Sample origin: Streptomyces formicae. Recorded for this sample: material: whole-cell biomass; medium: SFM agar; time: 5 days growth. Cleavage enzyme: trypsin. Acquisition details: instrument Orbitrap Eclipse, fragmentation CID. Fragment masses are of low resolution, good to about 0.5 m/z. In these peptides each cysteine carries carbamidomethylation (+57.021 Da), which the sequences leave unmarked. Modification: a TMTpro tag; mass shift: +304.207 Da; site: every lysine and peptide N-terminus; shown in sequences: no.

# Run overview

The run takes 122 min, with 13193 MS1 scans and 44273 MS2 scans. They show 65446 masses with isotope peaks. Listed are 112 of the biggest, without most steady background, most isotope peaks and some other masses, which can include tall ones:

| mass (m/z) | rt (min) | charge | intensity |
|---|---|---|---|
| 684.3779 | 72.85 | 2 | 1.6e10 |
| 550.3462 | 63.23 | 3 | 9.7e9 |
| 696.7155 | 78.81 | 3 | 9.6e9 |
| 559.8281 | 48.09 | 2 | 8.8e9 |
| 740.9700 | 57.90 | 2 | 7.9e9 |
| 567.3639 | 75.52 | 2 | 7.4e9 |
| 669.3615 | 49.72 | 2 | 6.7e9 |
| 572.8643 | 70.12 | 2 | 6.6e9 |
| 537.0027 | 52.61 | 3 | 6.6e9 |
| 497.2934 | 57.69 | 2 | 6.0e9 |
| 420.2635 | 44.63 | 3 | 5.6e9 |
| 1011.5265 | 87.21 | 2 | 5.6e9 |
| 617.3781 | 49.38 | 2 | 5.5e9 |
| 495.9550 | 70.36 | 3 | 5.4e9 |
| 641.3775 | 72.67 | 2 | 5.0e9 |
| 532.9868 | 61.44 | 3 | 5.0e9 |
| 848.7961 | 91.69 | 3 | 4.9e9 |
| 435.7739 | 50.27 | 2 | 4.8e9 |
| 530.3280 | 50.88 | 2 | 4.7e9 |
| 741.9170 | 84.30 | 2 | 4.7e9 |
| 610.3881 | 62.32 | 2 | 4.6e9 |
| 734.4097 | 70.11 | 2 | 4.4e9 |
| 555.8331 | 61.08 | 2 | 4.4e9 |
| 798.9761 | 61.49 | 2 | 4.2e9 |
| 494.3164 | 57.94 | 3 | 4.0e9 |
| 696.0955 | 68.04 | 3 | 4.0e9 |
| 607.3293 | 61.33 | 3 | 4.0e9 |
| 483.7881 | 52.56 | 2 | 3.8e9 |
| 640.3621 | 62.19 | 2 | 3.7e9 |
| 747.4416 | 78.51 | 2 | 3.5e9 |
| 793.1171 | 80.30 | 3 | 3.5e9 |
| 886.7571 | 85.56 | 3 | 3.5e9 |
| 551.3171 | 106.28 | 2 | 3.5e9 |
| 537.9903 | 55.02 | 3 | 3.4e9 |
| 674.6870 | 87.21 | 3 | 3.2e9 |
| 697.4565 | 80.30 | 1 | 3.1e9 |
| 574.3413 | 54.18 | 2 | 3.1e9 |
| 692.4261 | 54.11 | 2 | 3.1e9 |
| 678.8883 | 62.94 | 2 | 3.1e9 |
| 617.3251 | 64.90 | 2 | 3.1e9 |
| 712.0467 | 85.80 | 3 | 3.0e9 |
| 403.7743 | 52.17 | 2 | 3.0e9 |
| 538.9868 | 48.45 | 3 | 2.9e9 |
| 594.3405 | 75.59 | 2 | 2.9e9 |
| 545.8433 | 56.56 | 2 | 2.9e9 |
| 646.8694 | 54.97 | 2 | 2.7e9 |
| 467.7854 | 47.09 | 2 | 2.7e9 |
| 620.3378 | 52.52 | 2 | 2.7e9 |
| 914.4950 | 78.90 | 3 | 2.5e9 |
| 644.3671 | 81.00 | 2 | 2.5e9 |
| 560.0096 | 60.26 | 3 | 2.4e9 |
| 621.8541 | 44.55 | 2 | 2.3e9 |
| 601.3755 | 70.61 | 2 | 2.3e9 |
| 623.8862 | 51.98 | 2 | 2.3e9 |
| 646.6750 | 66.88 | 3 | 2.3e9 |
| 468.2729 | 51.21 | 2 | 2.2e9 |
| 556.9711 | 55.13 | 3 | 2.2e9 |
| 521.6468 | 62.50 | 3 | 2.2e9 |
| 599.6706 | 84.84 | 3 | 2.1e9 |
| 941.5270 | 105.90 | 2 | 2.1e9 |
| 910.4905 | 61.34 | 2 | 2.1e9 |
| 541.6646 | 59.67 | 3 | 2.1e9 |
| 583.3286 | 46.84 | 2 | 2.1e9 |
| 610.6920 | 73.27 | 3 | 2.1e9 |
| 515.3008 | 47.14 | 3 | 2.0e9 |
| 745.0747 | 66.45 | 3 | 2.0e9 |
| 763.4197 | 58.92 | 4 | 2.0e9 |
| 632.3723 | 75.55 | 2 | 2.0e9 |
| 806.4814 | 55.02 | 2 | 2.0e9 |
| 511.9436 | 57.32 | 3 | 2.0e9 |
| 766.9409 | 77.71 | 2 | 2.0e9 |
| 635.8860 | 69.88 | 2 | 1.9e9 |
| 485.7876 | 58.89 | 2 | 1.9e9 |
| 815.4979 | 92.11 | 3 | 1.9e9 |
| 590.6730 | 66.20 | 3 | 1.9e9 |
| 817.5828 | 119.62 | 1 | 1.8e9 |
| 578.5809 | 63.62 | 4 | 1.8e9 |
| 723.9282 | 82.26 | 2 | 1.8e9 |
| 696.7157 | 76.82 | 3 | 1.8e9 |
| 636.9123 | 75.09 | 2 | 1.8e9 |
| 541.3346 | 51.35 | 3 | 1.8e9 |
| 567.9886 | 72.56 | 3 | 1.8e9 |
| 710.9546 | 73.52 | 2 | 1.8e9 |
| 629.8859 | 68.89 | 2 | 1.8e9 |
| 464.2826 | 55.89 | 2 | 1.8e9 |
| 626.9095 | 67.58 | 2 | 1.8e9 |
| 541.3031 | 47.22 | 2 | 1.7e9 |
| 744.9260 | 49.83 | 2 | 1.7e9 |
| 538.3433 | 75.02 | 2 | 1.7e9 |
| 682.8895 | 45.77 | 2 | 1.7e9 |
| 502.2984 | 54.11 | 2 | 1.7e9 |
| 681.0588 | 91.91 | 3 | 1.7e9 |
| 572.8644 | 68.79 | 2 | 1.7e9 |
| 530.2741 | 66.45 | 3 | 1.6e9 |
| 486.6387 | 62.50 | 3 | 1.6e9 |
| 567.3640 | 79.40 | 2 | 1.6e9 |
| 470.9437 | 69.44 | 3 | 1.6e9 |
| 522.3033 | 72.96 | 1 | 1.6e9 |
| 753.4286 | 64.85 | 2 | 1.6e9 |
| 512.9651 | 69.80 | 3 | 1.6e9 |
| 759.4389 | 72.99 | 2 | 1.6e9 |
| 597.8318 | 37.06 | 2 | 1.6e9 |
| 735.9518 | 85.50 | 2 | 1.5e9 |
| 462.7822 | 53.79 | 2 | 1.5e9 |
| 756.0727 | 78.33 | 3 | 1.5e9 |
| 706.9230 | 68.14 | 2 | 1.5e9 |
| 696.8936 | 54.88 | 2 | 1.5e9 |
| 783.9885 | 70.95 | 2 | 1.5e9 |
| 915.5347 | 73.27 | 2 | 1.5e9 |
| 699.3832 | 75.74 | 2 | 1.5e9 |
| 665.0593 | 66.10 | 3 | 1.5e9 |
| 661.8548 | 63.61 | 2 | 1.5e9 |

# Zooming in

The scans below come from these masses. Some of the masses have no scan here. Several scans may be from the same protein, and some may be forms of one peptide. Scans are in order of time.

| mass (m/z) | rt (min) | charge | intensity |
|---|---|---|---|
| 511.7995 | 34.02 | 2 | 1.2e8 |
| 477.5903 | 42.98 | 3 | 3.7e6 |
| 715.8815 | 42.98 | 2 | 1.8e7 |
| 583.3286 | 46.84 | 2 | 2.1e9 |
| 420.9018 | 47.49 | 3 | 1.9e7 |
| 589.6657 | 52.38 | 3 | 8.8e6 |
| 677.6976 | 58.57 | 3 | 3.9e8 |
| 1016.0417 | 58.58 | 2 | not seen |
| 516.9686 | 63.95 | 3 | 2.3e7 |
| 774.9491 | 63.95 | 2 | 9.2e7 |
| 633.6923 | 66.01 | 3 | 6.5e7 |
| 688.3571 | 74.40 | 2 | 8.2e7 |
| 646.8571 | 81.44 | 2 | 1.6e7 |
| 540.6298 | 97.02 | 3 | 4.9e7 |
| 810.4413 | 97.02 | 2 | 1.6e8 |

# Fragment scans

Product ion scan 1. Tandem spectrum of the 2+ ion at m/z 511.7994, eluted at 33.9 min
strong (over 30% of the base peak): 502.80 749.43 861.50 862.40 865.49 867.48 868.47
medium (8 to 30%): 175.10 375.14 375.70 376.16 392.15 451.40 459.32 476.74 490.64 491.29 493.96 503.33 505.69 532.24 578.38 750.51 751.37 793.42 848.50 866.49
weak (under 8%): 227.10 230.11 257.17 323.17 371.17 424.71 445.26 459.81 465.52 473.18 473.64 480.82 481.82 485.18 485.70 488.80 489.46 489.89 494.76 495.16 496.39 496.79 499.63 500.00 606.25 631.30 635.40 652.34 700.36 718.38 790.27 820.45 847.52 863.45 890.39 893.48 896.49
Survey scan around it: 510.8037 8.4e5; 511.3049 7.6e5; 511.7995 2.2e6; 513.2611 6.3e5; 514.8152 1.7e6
Assignment: SVSGNVR, 99%
From: DUF4097 domain-containing protein (KY5_2565, A0A291Q7X3)
Marked peaks: 175.10 is y1 | 257.17 is y2-17 | 371.17 is y3-17 | 392.15 is b1 | 445.26 is y4 | 491.29 is b2 | 502.80 is p-18^2 | 532.24 is y5 | 578.38 is b3 | 631.30 is y6 | 635.40 is b4 | 749.43 is b5 | 750.51 is b5+i | 848.50 is b6

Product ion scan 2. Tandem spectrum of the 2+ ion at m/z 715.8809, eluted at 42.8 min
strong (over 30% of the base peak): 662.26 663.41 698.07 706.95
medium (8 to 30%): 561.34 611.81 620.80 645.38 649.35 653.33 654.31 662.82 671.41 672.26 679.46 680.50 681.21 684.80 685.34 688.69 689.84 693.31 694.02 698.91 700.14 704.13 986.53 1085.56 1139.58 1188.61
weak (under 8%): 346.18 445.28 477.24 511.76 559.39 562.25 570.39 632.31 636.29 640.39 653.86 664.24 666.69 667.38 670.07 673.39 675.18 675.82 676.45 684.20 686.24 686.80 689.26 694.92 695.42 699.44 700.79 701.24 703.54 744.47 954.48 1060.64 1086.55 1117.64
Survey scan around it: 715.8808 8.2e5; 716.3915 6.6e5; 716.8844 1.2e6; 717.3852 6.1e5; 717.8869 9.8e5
Assignment: ATPAASGSLGAHS, 98%
From: DUF4097 domain-containing protein (KY5_2565, A0A291Q7X3)
Marked peaks: 477.24 is b2 | 645.38 is b4 | 663.41 is b12^2 | 706.95 is p-18^2 | 954.48 is y11 | 1060.64 is b9 | 1117.64 is b10 | 1188.61 is b11

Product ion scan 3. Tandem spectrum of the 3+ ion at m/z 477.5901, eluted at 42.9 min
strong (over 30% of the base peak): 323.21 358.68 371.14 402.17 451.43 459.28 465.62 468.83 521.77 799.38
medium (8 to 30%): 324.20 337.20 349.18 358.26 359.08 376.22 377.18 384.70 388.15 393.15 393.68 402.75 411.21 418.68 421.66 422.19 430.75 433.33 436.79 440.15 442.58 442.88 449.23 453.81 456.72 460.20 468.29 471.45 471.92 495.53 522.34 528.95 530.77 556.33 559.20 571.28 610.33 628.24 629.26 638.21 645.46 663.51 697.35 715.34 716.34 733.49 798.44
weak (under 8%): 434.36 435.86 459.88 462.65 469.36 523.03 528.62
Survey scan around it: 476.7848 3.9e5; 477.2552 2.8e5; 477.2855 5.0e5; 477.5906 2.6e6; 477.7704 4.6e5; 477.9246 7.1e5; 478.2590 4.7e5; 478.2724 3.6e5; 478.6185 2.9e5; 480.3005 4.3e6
Assignment: ATPAASGSLGAHS, 99%
From: DUF4097 domain-containing protein (KY5_2565, A0A291Q7X3)
Marked peaks: 358.26 is y8^2 | 371.14 is y4 | 376.22 is b1 | 402.17 is b6^2 | 430.75 is b7^2 | 459.28 is b2-18 | 521.77 is b9-18^2 | 528.62 is y12^2 | 530.77 is b9^2 | 556.33 is b3-18 | 571.28 is y6 | 628.24 is y7 | 645.46 is b4 | 663.51 is b12^2 | 715.34 is y8 | 716.34 is b5

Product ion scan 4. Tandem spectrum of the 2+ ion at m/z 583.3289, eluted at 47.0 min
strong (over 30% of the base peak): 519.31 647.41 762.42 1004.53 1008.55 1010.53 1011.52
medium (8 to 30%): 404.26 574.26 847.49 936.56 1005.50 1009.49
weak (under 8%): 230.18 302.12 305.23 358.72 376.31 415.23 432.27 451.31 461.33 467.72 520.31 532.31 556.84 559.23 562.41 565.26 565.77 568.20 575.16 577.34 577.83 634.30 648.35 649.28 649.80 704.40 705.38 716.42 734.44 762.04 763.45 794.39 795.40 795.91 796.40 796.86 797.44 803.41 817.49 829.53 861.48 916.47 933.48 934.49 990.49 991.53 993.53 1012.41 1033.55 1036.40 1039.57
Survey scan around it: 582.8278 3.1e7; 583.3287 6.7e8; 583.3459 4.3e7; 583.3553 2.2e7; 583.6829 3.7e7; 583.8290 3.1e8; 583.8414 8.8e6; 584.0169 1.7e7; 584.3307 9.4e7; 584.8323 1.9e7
Assignment: VGADSLSGR, 99%
From: DUF4097 domain-containing protein (KY5_2565, A0A291Q7X3)
Marked peaks: 302.12 is y3-17 | 376.31 is a1 | 404.26 is b1 | 461.33 is b2 | 519.31 is y5 | 520.31 is y5+i | 532.31 is b3 | 574.26 is p-18^2 | 634.30 is y6 | 647.41 is b4 | 648.35 is b4+i | 705.38 is y7 | 716.42 is b5-18 | 734.44 is b5 | 762.42 is y8 | 763.45 is y8+i | 847.49 is b6 | 916.47 is b7-18 | 934.49 is b7 | 991.53 is b8

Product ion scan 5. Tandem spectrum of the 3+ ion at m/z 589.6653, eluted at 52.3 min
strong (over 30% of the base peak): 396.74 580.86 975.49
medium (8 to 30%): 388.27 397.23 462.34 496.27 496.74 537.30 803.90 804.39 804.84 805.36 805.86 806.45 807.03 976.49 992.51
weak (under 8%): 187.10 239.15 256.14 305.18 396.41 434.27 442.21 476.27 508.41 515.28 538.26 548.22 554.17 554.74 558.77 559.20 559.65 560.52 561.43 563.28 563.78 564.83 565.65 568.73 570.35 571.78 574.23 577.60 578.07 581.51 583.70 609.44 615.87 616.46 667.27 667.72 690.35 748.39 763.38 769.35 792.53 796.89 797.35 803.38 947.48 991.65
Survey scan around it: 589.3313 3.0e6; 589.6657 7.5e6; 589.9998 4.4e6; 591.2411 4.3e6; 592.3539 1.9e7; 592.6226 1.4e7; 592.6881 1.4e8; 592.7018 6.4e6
Assignment: EAQGLGDVRPPAPR, 98%
From: Putative serine/threonine protein kinase (KY5_1337, A0A291Q4C5)
Marked peaks: 396.74 is y7^2 | 434.27 is b1 | 537.30 is y5 | 538.26 is y5+i | 615.87 is b9^2 | 690.35 is b4 | 748.39 is b12^2 | 792.53 is y7 | 796.89 is b13^2 | 803.38 is b5 | 975.49 is b7 | 976.49 is b7+i

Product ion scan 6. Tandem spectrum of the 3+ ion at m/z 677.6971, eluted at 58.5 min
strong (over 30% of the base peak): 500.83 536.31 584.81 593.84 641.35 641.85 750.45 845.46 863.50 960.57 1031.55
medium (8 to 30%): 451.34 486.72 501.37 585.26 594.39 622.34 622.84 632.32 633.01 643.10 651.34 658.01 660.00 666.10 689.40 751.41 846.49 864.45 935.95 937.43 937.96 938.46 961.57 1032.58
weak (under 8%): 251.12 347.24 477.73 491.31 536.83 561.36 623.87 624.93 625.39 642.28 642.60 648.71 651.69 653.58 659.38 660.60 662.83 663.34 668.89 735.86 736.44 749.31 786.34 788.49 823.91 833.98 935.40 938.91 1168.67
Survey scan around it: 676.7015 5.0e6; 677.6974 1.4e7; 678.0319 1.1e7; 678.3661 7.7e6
Assignment: SVSGDLHADGVQTLTAR, 99%
From: DUF4097 domain-containing protein (KY5_2565, A0A291Q7X3)
Marked peaks: 347.24 is y3 | 491.31 is b2 | 500.83 is b7^2 | 536.31 is b8^2 | 561.36 is y5 | 584.81 is y11^2 | 593.84 is b9^2 | 622.34 is b10^2 | 632.32 is y12-18^2 | 641.35 is y12^2 | 662.83 is b11-18^2 | 689.40 is y6 | 735.86 is b12^2 | 750.45 is b5 | 751.41 is b5+i | 786.34 is b13^2 | 788.49 is y7 | 833.98 is b14-18^2 | 845.46 is y8 | 846.49 is y8+i | 863.50 is b6 | 864.45 is b6+i | 960.57 is y9 | 961.57 is y9+i | 1031.55 is y10 | 1032.58 is y10+i

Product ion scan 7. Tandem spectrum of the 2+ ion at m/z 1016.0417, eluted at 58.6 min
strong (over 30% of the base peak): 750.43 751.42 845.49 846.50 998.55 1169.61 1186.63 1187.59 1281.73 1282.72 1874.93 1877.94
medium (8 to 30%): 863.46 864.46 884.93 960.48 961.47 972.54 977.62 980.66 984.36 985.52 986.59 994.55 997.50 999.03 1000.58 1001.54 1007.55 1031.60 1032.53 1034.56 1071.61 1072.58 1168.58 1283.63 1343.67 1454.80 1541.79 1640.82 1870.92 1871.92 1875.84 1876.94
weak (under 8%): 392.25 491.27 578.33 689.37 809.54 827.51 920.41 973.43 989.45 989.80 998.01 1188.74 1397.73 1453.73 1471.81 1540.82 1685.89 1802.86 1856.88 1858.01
Same neutral mass as scan 6, at another charge and at about the same time. Shared peaks include scan 6's b2, b5, b6, y6, y8, y9 and y10.
Assignment: SVSGDLHADGVQTLTAR, 99%
From: DUF4097 domain-containing protein (KY5_2565, A0A291Q7X3)
Marked peaks: 392.25 is b1 | 491.27 is b2 | 578.33 is b3 | 689.37 is y6 | 750.43 is b5 | 751.42 is b5+i | 827.51 is y8-18 | 845.49 is y8 | 863.46 is b6 | 960.48 is y9 | 972.54 is a7 | 1000.58 is b7 | 1031.60 is y10 | 1071.61 is b8 | 1072.58 is b8+i | 1168.58 is y11 | 1186.63 is b9 | 1281.73 is y12 | 1540.82 is y15 | 1856.88 is b16 | 1858.01 is b16+i

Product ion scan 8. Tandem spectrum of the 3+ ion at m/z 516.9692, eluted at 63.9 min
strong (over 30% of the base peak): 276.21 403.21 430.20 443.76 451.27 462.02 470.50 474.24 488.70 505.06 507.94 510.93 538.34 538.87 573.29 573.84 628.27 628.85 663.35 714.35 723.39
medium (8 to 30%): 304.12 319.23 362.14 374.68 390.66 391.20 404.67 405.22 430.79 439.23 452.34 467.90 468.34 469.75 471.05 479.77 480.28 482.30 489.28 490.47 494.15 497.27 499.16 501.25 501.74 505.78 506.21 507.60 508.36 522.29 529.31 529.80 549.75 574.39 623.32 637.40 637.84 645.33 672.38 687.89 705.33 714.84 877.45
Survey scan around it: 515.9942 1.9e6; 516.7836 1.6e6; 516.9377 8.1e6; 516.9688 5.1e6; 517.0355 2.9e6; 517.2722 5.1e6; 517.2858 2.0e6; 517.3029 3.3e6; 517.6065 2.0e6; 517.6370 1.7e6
Assignment: LATGTEVVAVER, 99%
From: Putative transcriptional regulator of N-Acetylglucosamine utilization, GntR family (KY5_0695c, A0A291Q2G1)
Marked peaks: 304.12 is y2 | 403.21 is y3 | 439.23 is b6^2 | 474.24 is y4 | 488.70 is b7^2 | 489.28 is b2 | 490.47 is b2+i | 510.93 is p-18^3 | 538.34 is b8^2 | 573.29 is y5 | 573.84 is b9^2 | 623.32 is b10^2 | 672.38 is y6 | 687.89 is b11^2 | 877.45 is b6

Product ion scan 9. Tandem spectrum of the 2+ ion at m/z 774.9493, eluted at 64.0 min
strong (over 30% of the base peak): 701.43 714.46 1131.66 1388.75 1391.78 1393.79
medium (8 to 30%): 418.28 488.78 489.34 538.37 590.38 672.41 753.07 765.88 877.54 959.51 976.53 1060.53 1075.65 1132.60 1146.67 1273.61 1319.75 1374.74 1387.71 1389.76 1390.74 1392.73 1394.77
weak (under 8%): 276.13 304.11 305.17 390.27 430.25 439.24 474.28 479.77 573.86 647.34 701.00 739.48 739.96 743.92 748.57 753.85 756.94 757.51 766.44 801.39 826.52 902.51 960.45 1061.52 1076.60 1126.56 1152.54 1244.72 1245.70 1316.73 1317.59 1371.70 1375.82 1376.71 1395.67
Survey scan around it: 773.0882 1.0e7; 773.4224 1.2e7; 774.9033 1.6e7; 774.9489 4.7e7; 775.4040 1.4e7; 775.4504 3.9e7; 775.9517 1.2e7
The same neutral mass as scan 8, at another charge and at about the same time. Recurring here: that scan's b2, b6, y2, y4 and y6.
Assignment: LATGTEVVAVER, 99%
From: Putative transcriptional regulator of N-Acetylglucosamine utilization, GntR family (KY5_0695c, A0A291Q2G1)
Marked peaks: 304.11 is y2 | 390.27 is a1 | 418.28 is b1 | 474.28 is y4 | 489.34 is b2 | 590.38 is b3 | 647.34 is b4 | 672.41 is y6 | 748.57 is b5 | 765.88 is p-18^2 | 801.39 is y7 | 877.54 is b6 | 902.51 is y8 | 959.51 is y9 | 960.45 is y9+i | 976.53 is b7 | 1060.53 is y10 | 1061.52 is y10+i | 1075.65 is b8 | 1076.60 is b8+i | 1131.66 is y11 | 1132.60 is y11+i | 1146.67 is b9 | 1245.70 is b10 | 1374.74 is b11 | 1375.82 is b11+i

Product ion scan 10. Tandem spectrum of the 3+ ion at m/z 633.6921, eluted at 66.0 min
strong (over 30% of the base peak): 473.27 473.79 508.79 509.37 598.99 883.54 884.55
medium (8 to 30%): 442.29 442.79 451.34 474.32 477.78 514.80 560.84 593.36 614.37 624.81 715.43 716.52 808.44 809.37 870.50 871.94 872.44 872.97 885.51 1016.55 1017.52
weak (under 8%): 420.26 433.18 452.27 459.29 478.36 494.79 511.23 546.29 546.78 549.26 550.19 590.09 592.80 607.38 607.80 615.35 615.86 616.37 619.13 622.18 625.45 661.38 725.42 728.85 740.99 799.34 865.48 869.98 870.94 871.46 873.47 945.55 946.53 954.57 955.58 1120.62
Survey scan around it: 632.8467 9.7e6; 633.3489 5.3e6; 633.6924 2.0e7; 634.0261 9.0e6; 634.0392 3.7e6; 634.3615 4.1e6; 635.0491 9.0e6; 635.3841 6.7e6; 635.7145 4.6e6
Assignment: DIGAFHAPATYK, 99%
From: Maltose/maltodextrin ABC transporter, permease protein MalF (KY5_2224, A0A291Q6L1)
Marked peaks: 420.26 is b1 | 442.29 is y5^2 | 451.34 is y1 | 452.27 is y1+i | 473.27 is b6^2 | 477.78 is y6^2 | 508.79 is b7^2 | 546.29 is y7^2 | 592.80 is b9^2 | 614.37 is y2 | 615.35 is y2+i | 661.38 is b4 | 715.43 is y3 | 808.44 is b5 | 809.37 is b5+i | 865.48 is y5-18 | 883.54 is y5 | 884.55 is y5+i | 945.55 is b6 | 954.57 is y6 | 1016.55 is b7 | 1017.52 is b7+i

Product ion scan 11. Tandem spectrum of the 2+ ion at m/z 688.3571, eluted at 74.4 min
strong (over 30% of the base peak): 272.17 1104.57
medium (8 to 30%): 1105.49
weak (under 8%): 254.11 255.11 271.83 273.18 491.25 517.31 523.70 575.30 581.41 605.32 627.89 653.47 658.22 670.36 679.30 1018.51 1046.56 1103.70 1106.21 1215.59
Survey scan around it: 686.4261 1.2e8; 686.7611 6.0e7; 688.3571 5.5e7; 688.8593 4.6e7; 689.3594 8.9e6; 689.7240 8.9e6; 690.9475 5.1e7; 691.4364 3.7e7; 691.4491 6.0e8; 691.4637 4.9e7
Assignment: WNPWTDPR, 90%
From: Alkaline phosphodiesterase I / Nucleotide pyrophosphatase (KY5_5980, A0A291QHG6)
Marked peaks: 254.11 is y2-18 | 272.17 is y2 | 491.25 is b1 | 605.32 is b2 | 679.30 is p-18^2 | 1104.57 is b6 | 1105.49 is b6+i

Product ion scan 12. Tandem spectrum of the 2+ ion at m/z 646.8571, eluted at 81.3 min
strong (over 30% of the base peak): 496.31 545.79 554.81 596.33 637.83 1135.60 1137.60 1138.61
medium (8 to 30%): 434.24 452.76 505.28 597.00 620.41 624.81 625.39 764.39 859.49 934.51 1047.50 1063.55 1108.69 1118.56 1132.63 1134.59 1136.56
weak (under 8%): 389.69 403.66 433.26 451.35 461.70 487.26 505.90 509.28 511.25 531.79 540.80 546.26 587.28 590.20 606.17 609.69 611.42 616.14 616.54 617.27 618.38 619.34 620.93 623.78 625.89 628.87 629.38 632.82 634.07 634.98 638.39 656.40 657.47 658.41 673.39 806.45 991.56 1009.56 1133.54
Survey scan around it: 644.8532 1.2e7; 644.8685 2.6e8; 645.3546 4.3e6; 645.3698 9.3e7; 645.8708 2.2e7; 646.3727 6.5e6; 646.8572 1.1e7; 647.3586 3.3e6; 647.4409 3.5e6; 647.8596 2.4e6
Assignment: EWWQLAR, 90%
From: N-acetyltransferase domain-containing protein (KY5_8120c, A0A291QNG0)
Marked peaks: 434.24 is b1 | 487.26 is y4 | 620.41 is b2 | 637.83 is p-18^2 | 656.40 is y5-17 | 673.39 is y5 | 806.45 is b3 | 859.49 is y6 | 934.51 is b4 | 1047.50 is b5 | 1118.56 is b6

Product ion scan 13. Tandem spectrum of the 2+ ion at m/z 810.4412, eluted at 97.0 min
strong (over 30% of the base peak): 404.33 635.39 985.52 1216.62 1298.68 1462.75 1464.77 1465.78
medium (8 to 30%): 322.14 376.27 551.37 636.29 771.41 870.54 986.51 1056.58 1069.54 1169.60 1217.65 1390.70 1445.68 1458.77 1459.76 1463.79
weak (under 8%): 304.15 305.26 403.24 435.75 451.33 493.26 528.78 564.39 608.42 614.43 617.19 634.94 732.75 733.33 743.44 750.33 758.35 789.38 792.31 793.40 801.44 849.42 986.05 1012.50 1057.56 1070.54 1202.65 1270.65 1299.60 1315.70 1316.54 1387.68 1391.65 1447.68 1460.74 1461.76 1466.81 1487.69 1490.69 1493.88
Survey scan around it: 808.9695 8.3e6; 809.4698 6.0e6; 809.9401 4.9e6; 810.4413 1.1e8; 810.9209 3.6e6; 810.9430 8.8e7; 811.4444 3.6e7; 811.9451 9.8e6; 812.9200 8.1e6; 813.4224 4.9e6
Assignment: VFGYVDALEFR, 99%
From: DUF4097 domain-containing protein (KY5_2565, A0A291Q7X3)
Marked peaks: 304.15 is y2-18 | 305.26 is y2-17 | 322.14 is y2 | 376.27 is a1 | 404.33 is b1 | 451.33 is y3 | 551.37 is b2 | 564.39 is y4 | 608.42 is b3 | 635.39 is y5 | 636.29 is y5+i | 733.33 is y6-17 | 743.44 is a4 | 750.33 is y6 | 771.41 is b4 | 801.44 is p-18^2 | 849.42 is y7 | 870.54 is b5 | 985.52 is b6 | 1012.50 is y8 | 1056.58 is b7 | 1057.56 is b7+i | 1069.54 is y9 | 1070.54 is y9+i | 1169.60 is b8 | 1216.62 is y10 | 1217.65 is y10+i | 1298.68 is b9 | 1299.60 is b9+i | 1445.68 is b10

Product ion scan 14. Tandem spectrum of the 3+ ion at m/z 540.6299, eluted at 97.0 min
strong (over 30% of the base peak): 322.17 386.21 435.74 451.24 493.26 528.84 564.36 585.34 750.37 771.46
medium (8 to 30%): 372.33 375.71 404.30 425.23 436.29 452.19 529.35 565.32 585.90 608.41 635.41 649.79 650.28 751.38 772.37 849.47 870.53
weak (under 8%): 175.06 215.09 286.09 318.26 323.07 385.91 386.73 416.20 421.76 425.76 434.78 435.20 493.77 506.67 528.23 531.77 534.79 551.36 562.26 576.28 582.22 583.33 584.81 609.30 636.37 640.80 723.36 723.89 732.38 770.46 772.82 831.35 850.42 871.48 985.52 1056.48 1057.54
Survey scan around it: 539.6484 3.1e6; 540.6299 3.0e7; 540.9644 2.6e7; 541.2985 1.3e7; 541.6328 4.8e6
Same neutral mass as scan 13, at another charge and at about the same time. The peaks in common include scan 13's b6, b7, y2, y3, y4, y5, y6 and y7.
Assignment: VFGYVDALEFR, 99%
From: DUF4097 domain-containing protein (KY5_2565, A0A291Q7X3)
Marked peaks: 175.06 is y1 | 318.26 is y5^2 | 322.17 is y2 | 375.71 is y6^2 | 386.21 is b4^2 | 404.30 is b1 | 425.23 is y7^2 | 435.74 is b5^2 | 451.24 is y3 | 452.19 is y3+i | 493.26 is b6^2 | 528.84 is b7^2 | 551.36 is b2 | 564.36 is y4 | 565.32 is y4+i | 585.34 is b8^2 | 608.41 is b3 | 609.30 is b3+i | 635.41 is y5 | 636.37 is y5+i | 649.79 is b9^2 | 723.36 is b10^2 | 732.38 is y6-18 | 750.37 is y6 | 751.38 is y6+i | 771.46 is b4 | 772.37 is b4+i | 849.47 is y7 | 850.42 is y7+i | 870.53 is b5 | 871.48 is b5+i | 985.52 is b6 | 1056.48 is b7 | 1057.54 is b7+i

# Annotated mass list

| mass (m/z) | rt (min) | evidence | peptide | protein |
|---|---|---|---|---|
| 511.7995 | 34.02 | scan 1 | SVSGNVR | DUF4097 domain-containing protein (A0A291Q7X3) |
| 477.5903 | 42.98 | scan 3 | ATPAASGSLGAHS | DUF4097 domain-containing protein (A0A291Q7X3) |
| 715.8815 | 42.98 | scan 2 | ATPAASGSLGAHS | DUF4097 domain-containing protein (A0A291Q7X3) |
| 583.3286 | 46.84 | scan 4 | VGADSLSGR | DUF4097 domain-containing protein (A0A291Q7X3) |
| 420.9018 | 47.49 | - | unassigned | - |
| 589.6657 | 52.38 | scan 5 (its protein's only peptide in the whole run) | EAQGLGDVRPPAPR | Putative serine/threonine protein kinase (A0A291Q4C5) (rests on one peptide) |
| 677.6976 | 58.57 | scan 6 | SVSGDLHADGVQTLTAR | DUF4097 domain-containing protein (A0A291Q7X3) |
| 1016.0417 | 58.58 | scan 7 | SVSGDLHADGVQTLTAR | DUF4097 domain-containing protein (A0A291Q7X3) |
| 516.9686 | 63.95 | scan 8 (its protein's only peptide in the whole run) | LATGTEVVAVER | Putative transcriptional regulator of N-Acetylglucosamine utilization, GntR family (A0A291Q2G1) (rests on one peptide) |
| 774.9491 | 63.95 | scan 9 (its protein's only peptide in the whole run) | LATGTEVVAVER | Putative transcriptional regulator of N-Acetylglucosamine utilization, GntR family (A0A291Q2G1) (rests on one peptide) |
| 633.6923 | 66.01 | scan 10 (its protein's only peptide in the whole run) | DIGAFHAPATYK | Maltose/maltodextrin ABC transporter, permease protein MalF (A0A291Q6L1) (rests on one peptide) |
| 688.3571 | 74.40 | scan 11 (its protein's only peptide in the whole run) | WNPWTDPR | Alkaline phosphodiesterase I / Nucleotide pyrophosphatase (A0A291QHG6) (rests on one peptide) |
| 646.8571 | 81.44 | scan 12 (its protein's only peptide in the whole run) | EWWQLAR | N-acetyltransferase domain-containing protein (A0A291QNG0) (rests on one peptide) |
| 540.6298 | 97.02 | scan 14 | VFGYVDALEFR | DUF4097 domain-containing protein (A0A291Q7X3) |
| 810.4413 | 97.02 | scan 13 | VFGYVDALEFR | DUF4097 domain-containing protein (A0A291Q7X3) |

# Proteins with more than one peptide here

- Scans 1, 2, 3, 4, 6, 7, 13 and 14: 5 peptides of DUF4097 domain-containing protein (KY5_2565, A0A291Q7X3). These scans cover residues 144-171, 218-236 and 245-253 of its 257 residues.